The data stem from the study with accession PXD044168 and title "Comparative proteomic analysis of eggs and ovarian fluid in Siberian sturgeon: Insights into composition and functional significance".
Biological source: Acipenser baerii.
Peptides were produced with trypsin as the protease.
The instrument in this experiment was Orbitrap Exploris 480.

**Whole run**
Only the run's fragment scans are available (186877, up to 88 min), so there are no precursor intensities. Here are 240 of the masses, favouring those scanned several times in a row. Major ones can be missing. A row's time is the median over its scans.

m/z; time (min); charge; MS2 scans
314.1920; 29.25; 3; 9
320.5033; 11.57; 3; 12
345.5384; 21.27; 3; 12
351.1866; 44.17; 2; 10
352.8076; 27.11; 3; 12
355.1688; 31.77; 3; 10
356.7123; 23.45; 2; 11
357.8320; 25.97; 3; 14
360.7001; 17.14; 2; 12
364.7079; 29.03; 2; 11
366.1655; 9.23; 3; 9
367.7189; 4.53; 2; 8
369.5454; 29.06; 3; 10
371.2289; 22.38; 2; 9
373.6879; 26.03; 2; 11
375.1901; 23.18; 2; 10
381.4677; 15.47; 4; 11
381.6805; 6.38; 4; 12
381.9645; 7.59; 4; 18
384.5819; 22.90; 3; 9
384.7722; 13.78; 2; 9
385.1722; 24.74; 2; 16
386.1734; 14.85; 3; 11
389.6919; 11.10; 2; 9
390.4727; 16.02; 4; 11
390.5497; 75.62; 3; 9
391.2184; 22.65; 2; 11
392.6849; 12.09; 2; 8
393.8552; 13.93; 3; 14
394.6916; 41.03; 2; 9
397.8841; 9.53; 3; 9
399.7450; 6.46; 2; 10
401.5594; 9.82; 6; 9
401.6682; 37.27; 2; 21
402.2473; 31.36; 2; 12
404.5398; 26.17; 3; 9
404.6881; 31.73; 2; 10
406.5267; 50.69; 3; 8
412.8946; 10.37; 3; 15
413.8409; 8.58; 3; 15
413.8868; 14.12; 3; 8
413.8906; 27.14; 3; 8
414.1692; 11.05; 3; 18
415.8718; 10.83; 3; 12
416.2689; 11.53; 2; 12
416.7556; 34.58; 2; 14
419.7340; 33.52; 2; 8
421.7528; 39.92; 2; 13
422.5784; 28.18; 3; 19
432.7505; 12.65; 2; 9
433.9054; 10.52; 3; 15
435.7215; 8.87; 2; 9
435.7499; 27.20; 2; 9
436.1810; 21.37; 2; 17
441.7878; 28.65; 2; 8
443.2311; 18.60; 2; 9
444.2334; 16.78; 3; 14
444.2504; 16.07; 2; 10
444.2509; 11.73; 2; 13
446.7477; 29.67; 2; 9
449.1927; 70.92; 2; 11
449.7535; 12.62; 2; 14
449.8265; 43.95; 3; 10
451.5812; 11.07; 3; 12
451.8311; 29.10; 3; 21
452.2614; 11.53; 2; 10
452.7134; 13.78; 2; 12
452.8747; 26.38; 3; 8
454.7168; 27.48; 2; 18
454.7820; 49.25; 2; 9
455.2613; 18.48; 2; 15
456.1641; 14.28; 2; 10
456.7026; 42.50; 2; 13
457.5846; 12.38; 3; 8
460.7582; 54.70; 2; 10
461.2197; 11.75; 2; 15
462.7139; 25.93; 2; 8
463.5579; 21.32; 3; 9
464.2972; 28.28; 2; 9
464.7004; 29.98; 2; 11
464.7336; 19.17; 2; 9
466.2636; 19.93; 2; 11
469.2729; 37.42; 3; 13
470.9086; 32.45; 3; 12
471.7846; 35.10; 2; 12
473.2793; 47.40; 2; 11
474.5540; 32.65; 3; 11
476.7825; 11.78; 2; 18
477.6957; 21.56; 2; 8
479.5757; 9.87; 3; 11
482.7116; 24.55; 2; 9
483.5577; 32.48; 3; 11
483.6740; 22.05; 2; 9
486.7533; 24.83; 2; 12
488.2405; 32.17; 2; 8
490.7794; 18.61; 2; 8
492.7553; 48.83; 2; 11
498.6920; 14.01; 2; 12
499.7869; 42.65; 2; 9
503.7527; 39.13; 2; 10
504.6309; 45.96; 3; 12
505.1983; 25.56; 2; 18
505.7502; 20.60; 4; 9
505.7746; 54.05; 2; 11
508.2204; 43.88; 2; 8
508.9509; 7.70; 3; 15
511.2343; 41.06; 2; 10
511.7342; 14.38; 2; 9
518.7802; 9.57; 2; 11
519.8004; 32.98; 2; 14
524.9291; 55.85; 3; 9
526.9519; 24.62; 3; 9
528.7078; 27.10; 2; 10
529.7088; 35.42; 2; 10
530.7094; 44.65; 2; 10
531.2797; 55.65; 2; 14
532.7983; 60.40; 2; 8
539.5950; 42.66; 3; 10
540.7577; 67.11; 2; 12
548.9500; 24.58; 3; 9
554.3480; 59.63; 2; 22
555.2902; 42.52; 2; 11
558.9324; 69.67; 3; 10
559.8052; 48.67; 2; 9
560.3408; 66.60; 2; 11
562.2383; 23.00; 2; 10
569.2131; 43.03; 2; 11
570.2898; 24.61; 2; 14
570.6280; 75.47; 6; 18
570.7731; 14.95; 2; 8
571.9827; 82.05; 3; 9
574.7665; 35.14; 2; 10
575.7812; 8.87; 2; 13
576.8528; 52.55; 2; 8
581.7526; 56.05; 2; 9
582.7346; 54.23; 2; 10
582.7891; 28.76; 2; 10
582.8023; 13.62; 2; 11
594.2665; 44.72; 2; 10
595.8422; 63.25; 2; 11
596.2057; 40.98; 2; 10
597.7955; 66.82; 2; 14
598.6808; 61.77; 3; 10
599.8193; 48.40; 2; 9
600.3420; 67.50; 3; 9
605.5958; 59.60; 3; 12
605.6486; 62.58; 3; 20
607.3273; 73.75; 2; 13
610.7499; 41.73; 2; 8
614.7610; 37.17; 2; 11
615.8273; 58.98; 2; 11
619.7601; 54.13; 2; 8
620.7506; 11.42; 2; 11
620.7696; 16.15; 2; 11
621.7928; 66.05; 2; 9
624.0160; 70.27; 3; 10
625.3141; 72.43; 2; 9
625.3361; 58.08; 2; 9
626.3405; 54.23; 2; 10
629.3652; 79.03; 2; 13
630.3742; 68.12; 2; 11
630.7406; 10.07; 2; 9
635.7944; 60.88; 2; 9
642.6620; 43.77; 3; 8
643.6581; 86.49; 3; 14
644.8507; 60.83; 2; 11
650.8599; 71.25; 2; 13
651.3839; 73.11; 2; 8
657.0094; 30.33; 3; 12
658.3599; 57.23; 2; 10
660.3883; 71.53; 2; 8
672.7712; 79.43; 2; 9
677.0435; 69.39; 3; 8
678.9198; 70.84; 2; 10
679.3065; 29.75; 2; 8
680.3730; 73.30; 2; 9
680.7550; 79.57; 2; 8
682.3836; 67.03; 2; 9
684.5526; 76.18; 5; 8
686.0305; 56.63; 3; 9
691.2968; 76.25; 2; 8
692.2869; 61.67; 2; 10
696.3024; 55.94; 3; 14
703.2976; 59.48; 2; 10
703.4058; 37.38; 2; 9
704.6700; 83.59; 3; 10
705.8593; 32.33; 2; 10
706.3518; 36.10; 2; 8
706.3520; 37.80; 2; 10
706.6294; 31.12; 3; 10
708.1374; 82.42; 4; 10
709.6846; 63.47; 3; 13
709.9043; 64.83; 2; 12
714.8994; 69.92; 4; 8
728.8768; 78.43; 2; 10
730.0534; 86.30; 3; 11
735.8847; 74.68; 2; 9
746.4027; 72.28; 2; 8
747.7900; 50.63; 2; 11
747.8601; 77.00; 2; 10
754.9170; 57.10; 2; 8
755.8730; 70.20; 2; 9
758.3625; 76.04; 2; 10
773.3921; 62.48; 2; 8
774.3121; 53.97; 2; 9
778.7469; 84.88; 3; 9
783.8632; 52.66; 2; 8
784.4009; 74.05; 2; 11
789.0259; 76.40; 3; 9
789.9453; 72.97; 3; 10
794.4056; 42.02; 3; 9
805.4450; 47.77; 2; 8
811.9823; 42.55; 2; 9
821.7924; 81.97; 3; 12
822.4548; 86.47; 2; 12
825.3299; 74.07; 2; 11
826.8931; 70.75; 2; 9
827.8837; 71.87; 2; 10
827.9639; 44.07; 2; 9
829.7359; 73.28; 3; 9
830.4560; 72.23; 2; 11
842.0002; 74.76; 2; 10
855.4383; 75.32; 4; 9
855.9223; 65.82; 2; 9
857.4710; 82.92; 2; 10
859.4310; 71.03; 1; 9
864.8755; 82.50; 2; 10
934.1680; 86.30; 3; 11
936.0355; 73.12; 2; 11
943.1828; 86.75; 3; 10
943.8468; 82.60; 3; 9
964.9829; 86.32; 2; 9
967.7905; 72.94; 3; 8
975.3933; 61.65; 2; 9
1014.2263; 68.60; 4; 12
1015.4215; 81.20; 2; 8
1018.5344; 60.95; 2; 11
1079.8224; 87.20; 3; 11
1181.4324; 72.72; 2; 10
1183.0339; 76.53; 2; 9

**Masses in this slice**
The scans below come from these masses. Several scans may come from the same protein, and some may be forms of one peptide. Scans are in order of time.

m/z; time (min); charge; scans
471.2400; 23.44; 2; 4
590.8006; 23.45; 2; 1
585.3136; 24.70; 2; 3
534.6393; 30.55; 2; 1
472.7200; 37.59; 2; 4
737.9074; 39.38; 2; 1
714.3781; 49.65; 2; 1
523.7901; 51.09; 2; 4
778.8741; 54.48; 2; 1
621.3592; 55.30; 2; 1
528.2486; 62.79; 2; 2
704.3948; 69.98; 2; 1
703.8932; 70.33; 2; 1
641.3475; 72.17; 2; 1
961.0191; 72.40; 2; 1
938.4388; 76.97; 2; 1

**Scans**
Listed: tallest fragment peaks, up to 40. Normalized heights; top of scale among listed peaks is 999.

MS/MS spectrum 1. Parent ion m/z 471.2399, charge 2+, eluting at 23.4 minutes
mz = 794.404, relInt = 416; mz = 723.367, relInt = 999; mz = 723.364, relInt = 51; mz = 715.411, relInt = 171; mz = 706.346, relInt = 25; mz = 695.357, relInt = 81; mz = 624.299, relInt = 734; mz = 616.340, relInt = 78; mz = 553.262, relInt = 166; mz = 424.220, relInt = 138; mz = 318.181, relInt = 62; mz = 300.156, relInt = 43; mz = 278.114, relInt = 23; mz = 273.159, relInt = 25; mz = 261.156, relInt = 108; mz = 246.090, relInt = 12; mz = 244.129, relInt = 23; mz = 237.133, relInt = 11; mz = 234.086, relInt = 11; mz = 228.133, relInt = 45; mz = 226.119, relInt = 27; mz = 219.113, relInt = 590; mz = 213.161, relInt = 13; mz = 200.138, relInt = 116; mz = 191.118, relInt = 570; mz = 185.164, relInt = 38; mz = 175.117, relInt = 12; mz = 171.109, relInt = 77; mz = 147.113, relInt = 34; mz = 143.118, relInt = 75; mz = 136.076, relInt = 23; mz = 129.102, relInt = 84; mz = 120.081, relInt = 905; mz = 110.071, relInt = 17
Fragment annotation:
mz,ion
120.08,immonium F
129.10,y_1-H2O
136.08,immonium Y
147.11,y_1
191.12,a_2
219.11,b_2
244.13,y_2-NH3
261.16,y_2
278.11,internal YN
300.16,internal VAE
318.18,b_3
424.22,y_3
553.26,y_4
624.30,y_5
706.35,y_6-NH3
723.37,y_6
794.40,y_7
Ranked matches:
#1 FAVAEYNK | confident

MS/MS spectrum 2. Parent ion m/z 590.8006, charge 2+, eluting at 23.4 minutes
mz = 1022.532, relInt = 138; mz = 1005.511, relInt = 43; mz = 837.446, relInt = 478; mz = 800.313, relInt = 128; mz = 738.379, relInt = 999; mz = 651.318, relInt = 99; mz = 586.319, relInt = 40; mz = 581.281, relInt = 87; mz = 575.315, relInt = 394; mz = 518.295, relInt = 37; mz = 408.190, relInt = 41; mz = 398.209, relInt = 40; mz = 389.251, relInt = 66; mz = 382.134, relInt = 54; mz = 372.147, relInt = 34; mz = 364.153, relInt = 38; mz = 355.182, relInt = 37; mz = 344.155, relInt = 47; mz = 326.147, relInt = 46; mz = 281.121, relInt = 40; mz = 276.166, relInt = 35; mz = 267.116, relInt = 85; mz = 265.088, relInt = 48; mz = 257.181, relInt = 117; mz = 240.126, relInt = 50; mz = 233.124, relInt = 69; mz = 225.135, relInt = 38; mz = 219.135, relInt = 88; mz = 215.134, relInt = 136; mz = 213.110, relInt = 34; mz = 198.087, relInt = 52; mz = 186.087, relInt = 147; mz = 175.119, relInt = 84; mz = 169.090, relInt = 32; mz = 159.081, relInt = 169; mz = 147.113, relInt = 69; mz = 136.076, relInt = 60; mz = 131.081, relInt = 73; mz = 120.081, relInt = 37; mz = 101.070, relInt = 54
Fragment annotation:
mz,ion
101.07,immonium Q
131.08,a_2
136.08,immonium Y
175.12,y_1
186.09,internal GQ
198.09,b_3-H2O
276.17,y_2
326.15,b_4-H2O
344.16,b_4
389.25,y_3
518.30,y_4
575.32,y_5
738.38,y_6
837.45,y_7
1022.53,y_9
Ranked matches:
#1 GTGQVYGEITR | confident

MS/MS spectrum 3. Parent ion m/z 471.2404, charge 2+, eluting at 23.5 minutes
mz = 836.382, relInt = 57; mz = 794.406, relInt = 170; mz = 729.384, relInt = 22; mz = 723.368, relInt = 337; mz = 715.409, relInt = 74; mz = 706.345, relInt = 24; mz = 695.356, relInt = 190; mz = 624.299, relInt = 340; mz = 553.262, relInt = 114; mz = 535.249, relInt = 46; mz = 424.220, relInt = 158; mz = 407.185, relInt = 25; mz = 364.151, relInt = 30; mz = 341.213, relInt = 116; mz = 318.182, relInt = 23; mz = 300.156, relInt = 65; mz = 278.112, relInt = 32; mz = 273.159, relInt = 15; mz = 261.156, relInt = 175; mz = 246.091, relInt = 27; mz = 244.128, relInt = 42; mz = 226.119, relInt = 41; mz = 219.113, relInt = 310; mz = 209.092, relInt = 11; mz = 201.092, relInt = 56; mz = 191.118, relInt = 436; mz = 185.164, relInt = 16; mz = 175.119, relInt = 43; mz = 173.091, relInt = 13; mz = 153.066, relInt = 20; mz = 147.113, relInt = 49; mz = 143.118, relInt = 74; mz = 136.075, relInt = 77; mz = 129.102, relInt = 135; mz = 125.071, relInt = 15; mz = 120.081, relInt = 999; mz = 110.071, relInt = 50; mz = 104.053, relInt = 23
Same precursor as scan 1 and at about the same time. The peaks in common include scan 1's b_3, y_1, y_2, y_3, y_4, y_5, y_6 and y_7.
Fragment annotation:
mz,ion
120.08,immonium F
129.10,y_1-H2O
136.08,immonium Y
147.11,y_1
191.12,a_2
219.11,b_2
244.13,y_2-NH3
261.16,y_2
278.11,internal YN
300.16,internal VAE
318.18,b_3
364.15,internal AEY
424.22,y_3
535.25,y_4-H2O
553.26,y_4
624.30,y_5
706.35,y_6-NH3
723.37,y_6
794.41,y_7
Ranked matches:
#1 FAVAEYNK | confident

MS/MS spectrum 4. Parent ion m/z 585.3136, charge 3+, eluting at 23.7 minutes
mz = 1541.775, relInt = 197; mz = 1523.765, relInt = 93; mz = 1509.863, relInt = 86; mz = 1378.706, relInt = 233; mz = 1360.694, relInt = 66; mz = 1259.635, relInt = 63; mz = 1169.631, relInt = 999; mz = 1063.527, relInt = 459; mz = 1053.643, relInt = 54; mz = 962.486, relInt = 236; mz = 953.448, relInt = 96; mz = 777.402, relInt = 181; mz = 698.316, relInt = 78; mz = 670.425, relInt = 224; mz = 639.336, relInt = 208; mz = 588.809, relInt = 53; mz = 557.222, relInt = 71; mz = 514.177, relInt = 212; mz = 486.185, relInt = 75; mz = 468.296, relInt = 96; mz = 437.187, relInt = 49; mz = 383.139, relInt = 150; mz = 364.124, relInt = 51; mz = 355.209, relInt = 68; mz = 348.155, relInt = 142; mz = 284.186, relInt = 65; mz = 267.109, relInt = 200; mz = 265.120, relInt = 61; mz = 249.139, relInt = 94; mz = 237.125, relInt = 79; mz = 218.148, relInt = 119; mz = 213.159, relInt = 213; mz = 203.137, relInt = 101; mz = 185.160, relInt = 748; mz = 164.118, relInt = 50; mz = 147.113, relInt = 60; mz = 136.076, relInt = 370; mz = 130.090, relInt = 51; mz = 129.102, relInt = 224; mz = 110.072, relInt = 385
Fragment annotation:
mz,ion
110.07,immonium H
129.10,y_1-H2O
136.08,immonium Y
147.11,y_1
213.16,b_2
218.15,y_2
237.13,internal YT-CO
265.12,internal YT
355.21,y_3
468.30,y_4
588.81,y_11++
639.34,y_12++
777.40,y_7
962.49,y_9
1063.53,y_10
1259.64,y_12-H2O
1360.69,y_13-H2O
1378.71,y_13
1523.77,y_14-H2O
1541.78,y_14
Ranked matches:
#1 VLYTTLTGQHGDIHAK | confident

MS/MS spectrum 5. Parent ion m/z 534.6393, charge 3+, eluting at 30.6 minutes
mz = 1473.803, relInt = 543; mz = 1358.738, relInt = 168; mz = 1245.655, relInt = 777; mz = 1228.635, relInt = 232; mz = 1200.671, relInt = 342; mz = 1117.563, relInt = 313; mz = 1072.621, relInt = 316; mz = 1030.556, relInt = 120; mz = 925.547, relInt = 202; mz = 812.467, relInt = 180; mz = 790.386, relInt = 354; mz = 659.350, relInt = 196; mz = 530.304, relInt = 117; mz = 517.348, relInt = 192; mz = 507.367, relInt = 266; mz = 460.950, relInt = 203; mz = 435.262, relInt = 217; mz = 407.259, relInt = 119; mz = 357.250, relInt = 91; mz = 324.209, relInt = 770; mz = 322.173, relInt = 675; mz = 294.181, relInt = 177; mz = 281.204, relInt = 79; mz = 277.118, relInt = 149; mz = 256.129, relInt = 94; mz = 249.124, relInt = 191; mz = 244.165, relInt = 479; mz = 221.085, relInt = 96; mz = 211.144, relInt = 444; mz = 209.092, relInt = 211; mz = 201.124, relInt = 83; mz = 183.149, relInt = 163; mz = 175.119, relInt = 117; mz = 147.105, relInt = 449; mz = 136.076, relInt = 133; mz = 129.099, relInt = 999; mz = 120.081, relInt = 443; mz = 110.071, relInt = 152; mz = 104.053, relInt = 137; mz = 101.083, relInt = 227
Fragment annotation:
mz,ion
120.08,immonium F
244.17,y_2
357.25,y_3
659.35,b_6-H2O
812.47,y_7
925.55,y_8
1072.62,y_9
1200.67,y_10
1228.64,b_11-NH3
1245.66,b_11
1358.74,b_12
1473.80,y_13
Ranked matches:
#1 KSSVQFLSRPDLPK | confident

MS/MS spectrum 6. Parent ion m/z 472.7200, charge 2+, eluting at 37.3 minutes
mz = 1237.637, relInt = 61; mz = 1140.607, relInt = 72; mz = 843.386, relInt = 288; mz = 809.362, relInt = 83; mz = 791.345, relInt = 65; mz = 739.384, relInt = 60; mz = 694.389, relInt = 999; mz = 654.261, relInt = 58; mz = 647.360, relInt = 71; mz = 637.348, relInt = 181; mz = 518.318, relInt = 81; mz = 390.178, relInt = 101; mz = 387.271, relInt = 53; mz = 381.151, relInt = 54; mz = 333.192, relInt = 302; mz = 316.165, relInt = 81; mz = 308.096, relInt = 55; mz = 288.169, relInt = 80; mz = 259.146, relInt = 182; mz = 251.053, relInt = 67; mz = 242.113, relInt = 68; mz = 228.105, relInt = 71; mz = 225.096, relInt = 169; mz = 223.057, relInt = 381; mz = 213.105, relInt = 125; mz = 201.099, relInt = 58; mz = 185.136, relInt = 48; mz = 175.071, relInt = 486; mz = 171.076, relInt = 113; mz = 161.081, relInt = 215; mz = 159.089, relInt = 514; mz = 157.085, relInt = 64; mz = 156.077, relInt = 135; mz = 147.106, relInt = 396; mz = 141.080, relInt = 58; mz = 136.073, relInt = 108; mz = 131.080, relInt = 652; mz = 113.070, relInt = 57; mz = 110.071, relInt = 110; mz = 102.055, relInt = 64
Fragment annotation:
mz,ion
136.07,immonium Y
223.06,a_2
251.05,b_2
387.27,y_3
694.39,y_6
843.39,y_7
Ranked matches:
#1 TC(mmts)GYSLVR | fairly confident

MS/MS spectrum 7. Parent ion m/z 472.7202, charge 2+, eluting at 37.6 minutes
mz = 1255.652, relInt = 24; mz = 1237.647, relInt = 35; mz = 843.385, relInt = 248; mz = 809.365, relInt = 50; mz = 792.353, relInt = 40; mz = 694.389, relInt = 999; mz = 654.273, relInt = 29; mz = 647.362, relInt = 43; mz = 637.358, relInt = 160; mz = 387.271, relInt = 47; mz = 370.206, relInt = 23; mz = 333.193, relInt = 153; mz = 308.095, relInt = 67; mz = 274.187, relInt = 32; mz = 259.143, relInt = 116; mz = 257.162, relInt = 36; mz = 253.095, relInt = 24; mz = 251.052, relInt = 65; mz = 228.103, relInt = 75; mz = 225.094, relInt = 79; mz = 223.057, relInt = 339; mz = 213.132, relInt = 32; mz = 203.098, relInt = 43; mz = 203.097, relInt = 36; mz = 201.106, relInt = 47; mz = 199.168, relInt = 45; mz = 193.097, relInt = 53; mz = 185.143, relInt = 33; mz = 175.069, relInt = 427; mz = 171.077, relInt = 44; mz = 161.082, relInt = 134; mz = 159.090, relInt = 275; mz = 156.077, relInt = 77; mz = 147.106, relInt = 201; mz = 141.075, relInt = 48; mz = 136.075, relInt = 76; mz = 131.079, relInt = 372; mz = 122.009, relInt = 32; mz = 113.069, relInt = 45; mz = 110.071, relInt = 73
The same precursor as scan 6 and at about the same time. The peaks in common include that scan's b_2, y_3, y_6 and y_7.
Fragment annotation:
mz,ion
136.08,immonium Y
223.06,a_2
251.05,b_2
257.16,y_2-NH3
274.19,y_2
387.27,y_3
694.39,y_6
843.39,y_7
Ranked matches:
#1 TC(mmts)GYSLVR | confident

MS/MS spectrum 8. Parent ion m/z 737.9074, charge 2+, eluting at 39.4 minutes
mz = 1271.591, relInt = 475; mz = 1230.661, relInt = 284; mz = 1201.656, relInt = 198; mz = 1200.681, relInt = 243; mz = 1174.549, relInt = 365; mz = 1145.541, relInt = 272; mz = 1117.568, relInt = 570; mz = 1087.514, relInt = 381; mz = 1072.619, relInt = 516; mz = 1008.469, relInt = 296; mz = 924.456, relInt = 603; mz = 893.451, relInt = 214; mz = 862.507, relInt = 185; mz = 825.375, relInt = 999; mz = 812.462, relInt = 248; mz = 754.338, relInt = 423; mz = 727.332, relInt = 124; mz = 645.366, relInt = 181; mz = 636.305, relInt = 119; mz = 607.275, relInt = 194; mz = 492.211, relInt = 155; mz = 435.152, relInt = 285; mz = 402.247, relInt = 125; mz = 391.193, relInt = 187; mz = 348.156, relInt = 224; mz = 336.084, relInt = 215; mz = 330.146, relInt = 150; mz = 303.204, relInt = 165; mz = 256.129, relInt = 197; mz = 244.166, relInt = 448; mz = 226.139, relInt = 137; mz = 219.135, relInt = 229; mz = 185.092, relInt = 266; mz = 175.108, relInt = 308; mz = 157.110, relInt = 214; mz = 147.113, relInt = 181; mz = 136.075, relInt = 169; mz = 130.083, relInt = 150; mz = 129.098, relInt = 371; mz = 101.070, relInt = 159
Fragment annotation:
mz,ion
101.07,immonium Q
147.11,y_1
244.17,y_2
256.13,b_3-H2O
812.46,y_7
1072.62,y_9
1117.57,b_10
1200.68,y_10
1230.66,b_11
Ranked matches:
#1 SSVQFLSRPDLPK selected as M+1 | confident

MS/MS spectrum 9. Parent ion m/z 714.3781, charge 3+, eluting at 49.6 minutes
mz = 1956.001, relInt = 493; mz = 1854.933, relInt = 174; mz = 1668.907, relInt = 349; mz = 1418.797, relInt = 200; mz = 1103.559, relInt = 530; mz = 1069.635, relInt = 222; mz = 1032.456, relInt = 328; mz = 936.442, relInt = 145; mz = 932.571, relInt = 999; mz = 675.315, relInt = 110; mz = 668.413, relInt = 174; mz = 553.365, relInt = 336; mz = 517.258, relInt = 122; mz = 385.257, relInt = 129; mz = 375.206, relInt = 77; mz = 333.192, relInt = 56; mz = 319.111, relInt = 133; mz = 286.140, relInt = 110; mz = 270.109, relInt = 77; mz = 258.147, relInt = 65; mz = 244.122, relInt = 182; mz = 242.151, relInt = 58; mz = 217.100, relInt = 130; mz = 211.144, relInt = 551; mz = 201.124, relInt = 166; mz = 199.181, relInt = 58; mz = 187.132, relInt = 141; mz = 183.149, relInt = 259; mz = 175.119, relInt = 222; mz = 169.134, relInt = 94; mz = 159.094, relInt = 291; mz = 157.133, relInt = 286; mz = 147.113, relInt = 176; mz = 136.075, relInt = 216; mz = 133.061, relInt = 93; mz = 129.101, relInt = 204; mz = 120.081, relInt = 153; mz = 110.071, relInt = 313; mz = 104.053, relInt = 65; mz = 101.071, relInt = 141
Fragment annotation:
mz,ion
110.07,immonium H
120.08,immonium F
136.08,immonium Y
157.13,a_2
175.12,y_1
183.15,internal PL-CO
201.12,internal LS
211.14,internal PL
385.26,y_3
932.57,y_8
1069.64,y_9
1418.80,y_12
1668.91,y_14
1854.93,y_16
1956.00,y_17
Ranked matches:
#1 IATDASYTTFHPLSHLPLR selected as M+1 | fairly confident

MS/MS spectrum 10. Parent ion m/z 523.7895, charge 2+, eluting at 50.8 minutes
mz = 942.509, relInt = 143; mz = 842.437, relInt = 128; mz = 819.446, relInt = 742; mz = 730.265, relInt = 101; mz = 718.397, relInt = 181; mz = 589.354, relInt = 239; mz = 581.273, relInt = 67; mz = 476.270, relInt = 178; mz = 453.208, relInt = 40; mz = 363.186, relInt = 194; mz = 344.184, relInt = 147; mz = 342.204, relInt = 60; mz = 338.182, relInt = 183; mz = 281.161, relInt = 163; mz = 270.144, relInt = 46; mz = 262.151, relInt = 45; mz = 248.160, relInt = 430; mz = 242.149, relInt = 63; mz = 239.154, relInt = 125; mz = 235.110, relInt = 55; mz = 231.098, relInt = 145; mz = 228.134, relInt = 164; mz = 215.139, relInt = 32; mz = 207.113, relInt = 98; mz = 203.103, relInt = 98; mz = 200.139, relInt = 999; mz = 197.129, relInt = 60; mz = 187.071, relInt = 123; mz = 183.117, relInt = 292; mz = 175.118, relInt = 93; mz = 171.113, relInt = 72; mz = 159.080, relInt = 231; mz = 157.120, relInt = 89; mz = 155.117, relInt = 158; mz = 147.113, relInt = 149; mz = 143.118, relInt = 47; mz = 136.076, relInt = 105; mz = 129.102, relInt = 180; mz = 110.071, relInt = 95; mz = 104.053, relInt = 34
Fragment annotation:
mz,ion
129.10,y_1-H2O
147.11,y_1
197.13,internal IT-H2O
200.14,a_2
203.10,internal TE-CO
215.14,internal IT
228.13,b_2
231.10,internal TE
248.16,y_2
342.20,internal LLD
344.18,internal ITE
363.19,y_3
476.27,y_4
589.35,y_5
718.40,y_6
819.45,y_7
Ranked matches:
#1 NITELLDTK | confident

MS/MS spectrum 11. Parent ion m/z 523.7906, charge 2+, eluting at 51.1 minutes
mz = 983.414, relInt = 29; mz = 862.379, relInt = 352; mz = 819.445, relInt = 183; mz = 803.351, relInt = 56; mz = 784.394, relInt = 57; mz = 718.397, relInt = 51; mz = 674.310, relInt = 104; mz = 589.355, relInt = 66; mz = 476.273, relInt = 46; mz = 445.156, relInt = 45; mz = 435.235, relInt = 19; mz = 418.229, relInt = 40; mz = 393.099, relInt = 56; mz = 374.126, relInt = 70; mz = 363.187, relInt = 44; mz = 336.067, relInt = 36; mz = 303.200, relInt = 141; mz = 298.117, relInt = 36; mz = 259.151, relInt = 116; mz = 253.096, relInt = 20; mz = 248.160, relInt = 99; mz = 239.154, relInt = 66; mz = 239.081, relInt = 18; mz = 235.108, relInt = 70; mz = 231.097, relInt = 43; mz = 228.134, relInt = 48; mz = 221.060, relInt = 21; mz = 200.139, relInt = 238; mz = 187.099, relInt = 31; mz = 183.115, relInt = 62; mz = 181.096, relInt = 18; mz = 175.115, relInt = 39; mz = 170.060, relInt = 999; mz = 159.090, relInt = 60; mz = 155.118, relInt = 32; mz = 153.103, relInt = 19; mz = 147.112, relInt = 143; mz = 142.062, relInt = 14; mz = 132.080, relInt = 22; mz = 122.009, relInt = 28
Same precursor as scan 10 and at about the same time. Shared peaks include that scan's b_2, y_1, y_2, y_3, y_4, y_5, y_6 and y_7.
Fragment annotation:
mz,ion
147.11,y_1
200.14,a_2
228.13,b_2
248.16,y_2
363.19,y_3
476.27,y_4
589.36,y_5
718.40,y_6
819.45,y_7
Ranked matches:
#1 NITELLDTK | confident

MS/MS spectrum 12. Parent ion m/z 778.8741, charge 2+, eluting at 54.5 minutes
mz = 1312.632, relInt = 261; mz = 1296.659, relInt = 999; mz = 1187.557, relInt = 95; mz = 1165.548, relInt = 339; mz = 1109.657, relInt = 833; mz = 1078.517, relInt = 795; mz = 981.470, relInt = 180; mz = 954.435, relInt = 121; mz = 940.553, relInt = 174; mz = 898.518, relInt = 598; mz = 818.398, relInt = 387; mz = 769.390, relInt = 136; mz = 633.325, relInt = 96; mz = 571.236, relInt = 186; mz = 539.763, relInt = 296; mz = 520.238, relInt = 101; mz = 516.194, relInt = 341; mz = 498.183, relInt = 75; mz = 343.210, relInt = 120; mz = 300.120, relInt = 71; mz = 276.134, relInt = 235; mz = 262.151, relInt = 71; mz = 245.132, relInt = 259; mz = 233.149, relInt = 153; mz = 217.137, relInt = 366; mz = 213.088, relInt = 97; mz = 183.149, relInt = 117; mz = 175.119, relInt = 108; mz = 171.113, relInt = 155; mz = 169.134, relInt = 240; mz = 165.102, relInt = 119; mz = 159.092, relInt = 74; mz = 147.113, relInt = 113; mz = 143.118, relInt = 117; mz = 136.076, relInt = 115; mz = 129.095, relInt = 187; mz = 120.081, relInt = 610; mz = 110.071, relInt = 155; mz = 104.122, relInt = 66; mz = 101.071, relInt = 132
Fragment annotation:
mz,ion
101.07,immonium Q
120.08,immonium F
136.08,immonium Y
175.12,y_1
217.14,a_2
245.13,b_2
262.15,y_2
520.24,y_4
539.76,y_9++
633.33,y_5
818.40,y_7
981.47,y_8
1078.52,y_9
1165.55,y_10
1312.63,y_11
Ranked matches:
#1 LMFSPYGQIEESR | confident

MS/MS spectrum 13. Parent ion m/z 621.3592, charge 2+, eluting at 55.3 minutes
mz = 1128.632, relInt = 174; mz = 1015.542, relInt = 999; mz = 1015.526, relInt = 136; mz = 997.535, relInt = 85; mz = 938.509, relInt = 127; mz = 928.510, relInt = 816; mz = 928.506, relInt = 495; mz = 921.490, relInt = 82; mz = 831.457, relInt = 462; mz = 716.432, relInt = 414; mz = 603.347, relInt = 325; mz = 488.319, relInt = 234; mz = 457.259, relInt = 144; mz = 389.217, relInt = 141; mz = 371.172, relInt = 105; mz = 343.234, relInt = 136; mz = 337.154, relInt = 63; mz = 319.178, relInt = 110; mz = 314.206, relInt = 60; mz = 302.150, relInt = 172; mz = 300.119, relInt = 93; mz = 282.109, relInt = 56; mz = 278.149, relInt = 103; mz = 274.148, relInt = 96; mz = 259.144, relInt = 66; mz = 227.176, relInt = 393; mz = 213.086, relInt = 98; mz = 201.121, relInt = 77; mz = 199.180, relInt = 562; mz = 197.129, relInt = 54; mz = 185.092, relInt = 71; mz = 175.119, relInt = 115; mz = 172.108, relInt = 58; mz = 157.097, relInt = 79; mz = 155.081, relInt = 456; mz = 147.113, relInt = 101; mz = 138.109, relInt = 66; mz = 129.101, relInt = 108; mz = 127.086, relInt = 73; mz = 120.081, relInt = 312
Fragment annotation:
mz,ion
157.10,internal SP-CO
175.12,y_1
185.09,internal SP
199.18,a_2
213.09,internal PD
227.18,b_2
282.11,internal SPD-H2O
300.12,internal SPD
314.21,b_3
488.32,y_4
603.35,y_5
716.43,y_6
831.46,y_7
928.51,y_8
997.54,y_9-H2O
1015.54,y_9
1128.63,y_10
Ranked matches:
#1 ILSPDLDVTLR | confident

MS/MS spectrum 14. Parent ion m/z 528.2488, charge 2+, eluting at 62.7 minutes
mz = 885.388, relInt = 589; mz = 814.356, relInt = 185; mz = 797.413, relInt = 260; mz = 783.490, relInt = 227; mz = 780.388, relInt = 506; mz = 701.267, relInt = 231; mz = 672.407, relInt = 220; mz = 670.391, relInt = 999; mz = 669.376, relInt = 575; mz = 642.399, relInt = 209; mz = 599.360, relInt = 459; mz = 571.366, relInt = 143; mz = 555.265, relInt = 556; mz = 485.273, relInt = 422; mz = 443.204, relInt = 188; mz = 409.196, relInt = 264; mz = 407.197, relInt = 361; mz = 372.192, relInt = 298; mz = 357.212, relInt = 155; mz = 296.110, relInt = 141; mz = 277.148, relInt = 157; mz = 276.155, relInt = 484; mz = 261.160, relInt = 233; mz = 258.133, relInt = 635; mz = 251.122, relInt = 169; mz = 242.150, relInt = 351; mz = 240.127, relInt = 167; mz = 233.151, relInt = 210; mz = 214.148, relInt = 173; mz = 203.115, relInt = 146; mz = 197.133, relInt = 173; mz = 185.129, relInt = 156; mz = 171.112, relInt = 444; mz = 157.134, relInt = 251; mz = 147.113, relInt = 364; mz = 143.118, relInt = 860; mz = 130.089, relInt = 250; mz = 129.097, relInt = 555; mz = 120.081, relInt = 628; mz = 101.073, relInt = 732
Fragment annotation:
mz,ion
120.08,immonium F
143.12,a_2
147.11,y_1
171.11,b_2
242.15,b_3
296.11,y_2
443.20,y_7++
701.27,y_5
814.36,y_6
885.39,y_7
Ranked matches:
#1 AVALEEFC(mmts)K | confident

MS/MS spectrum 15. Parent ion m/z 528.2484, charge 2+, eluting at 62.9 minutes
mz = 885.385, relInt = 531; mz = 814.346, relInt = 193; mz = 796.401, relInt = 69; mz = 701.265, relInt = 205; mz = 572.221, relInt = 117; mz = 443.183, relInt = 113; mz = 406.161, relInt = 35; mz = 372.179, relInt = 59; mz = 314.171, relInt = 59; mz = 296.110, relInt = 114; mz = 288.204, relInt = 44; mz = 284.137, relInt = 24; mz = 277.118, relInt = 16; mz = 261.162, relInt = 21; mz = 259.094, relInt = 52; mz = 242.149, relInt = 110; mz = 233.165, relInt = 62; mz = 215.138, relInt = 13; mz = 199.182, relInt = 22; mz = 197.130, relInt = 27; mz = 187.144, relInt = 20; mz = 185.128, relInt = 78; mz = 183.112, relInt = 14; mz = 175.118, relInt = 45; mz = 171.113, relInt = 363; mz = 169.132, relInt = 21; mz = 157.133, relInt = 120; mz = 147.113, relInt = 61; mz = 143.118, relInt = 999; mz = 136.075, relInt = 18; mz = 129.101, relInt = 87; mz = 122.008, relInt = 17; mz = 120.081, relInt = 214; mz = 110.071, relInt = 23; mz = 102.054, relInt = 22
Same precursor as scan 14 and at about the same time. Recurring here: scan 14's b_2, b_3, y_1, y_2, y_5, y_6 and y_7.
Fragment annotation:
mz,ion
102.05,immonium E
120.08,immonium F
129.10,y_1-H2O
143.12,a_2
147.11,y_1
157.13,internal AL-CO
171.11,b_2
185.13,internal AL
242.15,b_3
259.09,internal EE
277.12,internal EF
296.11,y_2
314.17,internal ALE
372.18,internal LEE
406.16,internal EEF
443.18,y_3
572.22,y_4
701.27,y_5
814.35,y_6
885.39,y_7
Ranked matches:
#1 AVALEEFC(mmts)K | confident

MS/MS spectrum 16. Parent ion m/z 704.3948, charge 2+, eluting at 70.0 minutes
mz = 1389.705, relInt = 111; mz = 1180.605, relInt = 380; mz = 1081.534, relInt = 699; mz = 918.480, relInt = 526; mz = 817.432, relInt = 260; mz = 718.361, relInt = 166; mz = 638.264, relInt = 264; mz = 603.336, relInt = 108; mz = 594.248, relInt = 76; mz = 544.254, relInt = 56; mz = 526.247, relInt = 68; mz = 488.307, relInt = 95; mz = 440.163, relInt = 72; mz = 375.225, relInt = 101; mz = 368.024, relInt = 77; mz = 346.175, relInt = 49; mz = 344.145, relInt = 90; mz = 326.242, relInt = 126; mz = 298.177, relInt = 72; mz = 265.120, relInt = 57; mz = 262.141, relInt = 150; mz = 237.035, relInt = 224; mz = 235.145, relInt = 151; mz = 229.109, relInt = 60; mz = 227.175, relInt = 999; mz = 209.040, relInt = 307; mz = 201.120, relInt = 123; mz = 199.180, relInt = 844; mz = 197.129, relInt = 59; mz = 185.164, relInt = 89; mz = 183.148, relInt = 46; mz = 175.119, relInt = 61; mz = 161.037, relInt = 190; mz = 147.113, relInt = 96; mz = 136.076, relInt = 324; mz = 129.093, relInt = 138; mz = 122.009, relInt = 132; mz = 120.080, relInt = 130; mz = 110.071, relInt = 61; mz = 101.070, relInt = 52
Fragment annotation:
mz,ion
136.08,immonium Y
147.11,y_1
199.18,a_2
227.18,b_2
262.14,y_2
265.12,internal YT
326.24,b_3
344.15,internal DDL
375.23,y_3
488.31,y_4
603.34,y_5
718.36,y_6
817.43,y_7
918.48,y_8
1081.53,y_9
1180.61,y_10
Ranked matches:
#1 LLVYTVDDLIDK selected as M+1 | confident

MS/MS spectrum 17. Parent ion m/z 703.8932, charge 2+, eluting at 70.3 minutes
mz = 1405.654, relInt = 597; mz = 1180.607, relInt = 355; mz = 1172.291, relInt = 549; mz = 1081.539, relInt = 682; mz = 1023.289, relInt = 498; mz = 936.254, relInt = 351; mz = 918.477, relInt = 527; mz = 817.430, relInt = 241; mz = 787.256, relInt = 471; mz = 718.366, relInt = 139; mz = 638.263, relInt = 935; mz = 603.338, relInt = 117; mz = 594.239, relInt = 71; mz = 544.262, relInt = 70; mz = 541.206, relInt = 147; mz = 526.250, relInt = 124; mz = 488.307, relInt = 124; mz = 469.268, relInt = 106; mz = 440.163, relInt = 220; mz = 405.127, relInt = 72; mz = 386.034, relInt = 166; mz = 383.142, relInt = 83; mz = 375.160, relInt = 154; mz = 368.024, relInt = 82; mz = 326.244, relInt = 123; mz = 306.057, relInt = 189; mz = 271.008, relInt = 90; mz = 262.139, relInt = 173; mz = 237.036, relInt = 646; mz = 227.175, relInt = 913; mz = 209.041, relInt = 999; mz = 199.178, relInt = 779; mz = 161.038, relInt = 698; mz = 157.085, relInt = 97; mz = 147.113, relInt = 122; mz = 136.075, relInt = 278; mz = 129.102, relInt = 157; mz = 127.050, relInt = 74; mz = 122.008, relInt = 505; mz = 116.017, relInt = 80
Fragment annotation:
mz,ion
129.10,y_1-H2O
136.08,immonium Y
147.11,y_1
199.18,a_2
227.18,b_2
262.14,y_2
326.24,b_3
488.31,y_4
603.34,y_5
718.37,y_6
817.43,y_7
918.48,y_8
1081.54,y_9
1180.61,y_10
Ranked matches:
#1 LLVYTVDDLIDK | confident
Probably co-isolated: SC(mmts)C(mmts)SC(mmts)C(mmts)PTGC(mmts)SK/2 at m/z 704.66, with b_2 237.04, y_3 383.14, b_3 386.03, y_4 440.16, y_6 638.26, y_7 787.26, y_8 936.25, y_9 1023.29, y_10 1172.29

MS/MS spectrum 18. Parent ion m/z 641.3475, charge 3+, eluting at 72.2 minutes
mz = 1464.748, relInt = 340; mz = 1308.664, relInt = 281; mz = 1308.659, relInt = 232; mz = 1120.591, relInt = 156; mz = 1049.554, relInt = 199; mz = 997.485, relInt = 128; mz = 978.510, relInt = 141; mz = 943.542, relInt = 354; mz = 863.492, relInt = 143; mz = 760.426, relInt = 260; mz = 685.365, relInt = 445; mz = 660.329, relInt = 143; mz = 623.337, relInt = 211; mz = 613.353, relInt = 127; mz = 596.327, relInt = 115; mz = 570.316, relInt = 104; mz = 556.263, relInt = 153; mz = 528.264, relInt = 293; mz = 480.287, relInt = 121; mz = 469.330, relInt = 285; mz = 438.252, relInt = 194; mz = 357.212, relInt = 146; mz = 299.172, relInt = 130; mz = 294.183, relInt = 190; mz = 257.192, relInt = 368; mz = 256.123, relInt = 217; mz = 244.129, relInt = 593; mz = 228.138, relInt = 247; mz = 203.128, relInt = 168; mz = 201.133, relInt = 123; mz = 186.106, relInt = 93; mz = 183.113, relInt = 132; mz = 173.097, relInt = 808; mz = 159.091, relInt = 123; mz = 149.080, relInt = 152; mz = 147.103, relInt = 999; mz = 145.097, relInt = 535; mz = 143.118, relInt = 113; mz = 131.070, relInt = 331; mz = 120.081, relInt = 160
Fragment annotation:
mz,ion
120.08,immonium F
145.10,a_2
244.13,b_3
294.18,y_2
357.21,b_4
480.29,y_4
863.49,y_7
978.51,y_8
1049.55,y_9
1120.59,y_10
1308.66,y_12
1464.75,y_14
Ranked matches:
#1 TAALVGVSTAADHFVSVFK selected as M+2 | confident

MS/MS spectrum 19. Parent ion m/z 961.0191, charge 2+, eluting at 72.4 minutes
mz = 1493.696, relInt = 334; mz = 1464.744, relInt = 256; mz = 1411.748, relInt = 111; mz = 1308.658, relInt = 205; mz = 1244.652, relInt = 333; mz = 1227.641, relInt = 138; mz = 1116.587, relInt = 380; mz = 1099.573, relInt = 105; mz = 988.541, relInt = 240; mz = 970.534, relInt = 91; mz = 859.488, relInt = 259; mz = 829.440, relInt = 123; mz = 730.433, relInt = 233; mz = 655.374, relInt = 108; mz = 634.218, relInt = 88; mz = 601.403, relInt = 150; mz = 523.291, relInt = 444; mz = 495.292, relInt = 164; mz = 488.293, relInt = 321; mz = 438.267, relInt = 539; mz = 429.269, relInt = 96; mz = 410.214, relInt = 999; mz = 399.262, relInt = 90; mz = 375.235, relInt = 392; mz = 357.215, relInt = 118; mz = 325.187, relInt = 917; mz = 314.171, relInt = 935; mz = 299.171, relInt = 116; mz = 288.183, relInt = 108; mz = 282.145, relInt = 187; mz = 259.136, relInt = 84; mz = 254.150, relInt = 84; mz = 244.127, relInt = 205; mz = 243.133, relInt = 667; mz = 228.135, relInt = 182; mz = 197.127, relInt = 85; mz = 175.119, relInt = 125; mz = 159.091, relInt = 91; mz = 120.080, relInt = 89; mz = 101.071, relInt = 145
Fragment annotation:
mz,ion
120.08,immonium F
244.13,b_3
357.22,b_4
438.27,b_5-H2O
495.29,b_6-H2O
1308.66,y_12
1464.74,y_14
Ranked matches:
#1 TAALVGVSTAADHFVSVFK selected as M+1 | tentative

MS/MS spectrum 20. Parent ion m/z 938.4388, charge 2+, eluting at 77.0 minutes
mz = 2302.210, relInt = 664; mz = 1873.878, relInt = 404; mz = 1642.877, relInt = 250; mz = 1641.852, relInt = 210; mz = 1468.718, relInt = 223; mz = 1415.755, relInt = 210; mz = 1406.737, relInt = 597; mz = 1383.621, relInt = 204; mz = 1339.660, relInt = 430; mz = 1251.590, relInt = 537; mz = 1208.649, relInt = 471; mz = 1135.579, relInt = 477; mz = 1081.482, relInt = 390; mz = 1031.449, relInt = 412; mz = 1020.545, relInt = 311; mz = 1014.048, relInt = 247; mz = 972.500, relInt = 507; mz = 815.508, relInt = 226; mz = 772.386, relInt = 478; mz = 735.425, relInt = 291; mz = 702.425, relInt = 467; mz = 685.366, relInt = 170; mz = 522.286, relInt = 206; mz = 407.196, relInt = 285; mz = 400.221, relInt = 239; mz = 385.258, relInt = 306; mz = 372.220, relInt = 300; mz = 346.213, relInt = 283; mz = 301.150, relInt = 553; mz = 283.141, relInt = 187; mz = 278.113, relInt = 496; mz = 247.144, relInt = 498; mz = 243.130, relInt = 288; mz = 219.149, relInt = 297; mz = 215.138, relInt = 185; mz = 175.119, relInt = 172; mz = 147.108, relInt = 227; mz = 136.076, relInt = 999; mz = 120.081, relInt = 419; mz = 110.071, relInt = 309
Fragment annotation:
mz,ion
120.08,immonium F
136.08,immonium Y
278.11,b_2
522.29,y_4
685.37,y_5
772.39,y_6
972.50,y_8
1135.58,y_9
1339.66,y_11
1468.72,y_12
Ranked matches:
#1 YNEEGFYSISYDFIK selected as M+1 | fairly confident

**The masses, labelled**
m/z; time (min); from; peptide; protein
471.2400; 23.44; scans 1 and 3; FAVAEYNK; Cystatin-like isoform X1 (A0AAD8GAW6)
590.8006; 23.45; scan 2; GTGQVYGEITR; Zona pellucida sperm-binding protein 4 (A0AAD8FP54)
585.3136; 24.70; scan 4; VLYTTLTGQHGDIHAK; Zona pellucida sperm-binding protein 4 (A0AAD8FP54)
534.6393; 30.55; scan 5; KSSVQFLSRPDLPK; ABHD10
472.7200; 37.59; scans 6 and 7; TC(mmts)GYSLVR; Zona pellucida sperm-binding protein 4 (A0AAD8FP54)
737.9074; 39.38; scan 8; SSVQFLSRPDLPK selected as M+1; ABHD10
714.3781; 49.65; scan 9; IATDASYTTFHPLSHLPLR selected as M+1; Zona pellucida sperm-binding protein 4 (A0AAD8FP54)
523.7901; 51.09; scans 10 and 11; NITELLDTK; Cystatin-like isoform X1 (A0AAD8GAW6)
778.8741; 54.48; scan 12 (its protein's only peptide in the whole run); LMFSPYGQIEESR; CUGBP Elav-like family member 1 (A0A444UDN9) (rests on one peptide)
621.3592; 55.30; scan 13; ILSPDLDVTLR; ABHD10
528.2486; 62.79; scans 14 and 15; AVALEEFC(mmts)K; ABHD10
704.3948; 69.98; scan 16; LLVYTVDDLIDK selected as M+1; ABHD10
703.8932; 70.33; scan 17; LLVYTVDDLIDK; ABHD10
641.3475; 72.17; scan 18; TAALVGVSTAADHFVSVFK selected as M+2; ABHD10
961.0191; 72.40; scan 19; TAALVGVSTAADHFVSVFK selected as M+1 (uncertain); ABHD10, if the peptide is right
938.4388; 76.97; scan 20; YNEEGFYSISYDFIK selected as M+1; ABHD10

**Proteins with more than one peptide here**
- Scans 1, 3, 10 and 11: 2 peptides of Cystatin-like isoform X1 (AOXY_G7903, A0AAD8GAW6, Acipenser oxyrinchus). These scans cover residues 43-50 and 106-114 of its 119 residues.
- Scans 2, 4, 6, 7 and 9: 4 peptides of Zona pellucida sperm-binding protein 4 (AOXY_G35771, A0AAD8FP54, Acipenser oxyrinchus). These scans cover residues 370-377, 404-419, 546-556 and 601-619 of its 664 residues.
- Scans 5, 8, 13, 14, 15, 16, 17, 18 and 20: 7 peptides of Palmitoyl-protein thioesterase ABHD10, mitochondrial (ABHD10, A0AAD8G546, Acipenser oxyrinchus). These scans cover residues 39-52, 80-88, 156-174, 196-210, 251-261 and 276-287 of its 291 residues. Scan 19 may belong here too.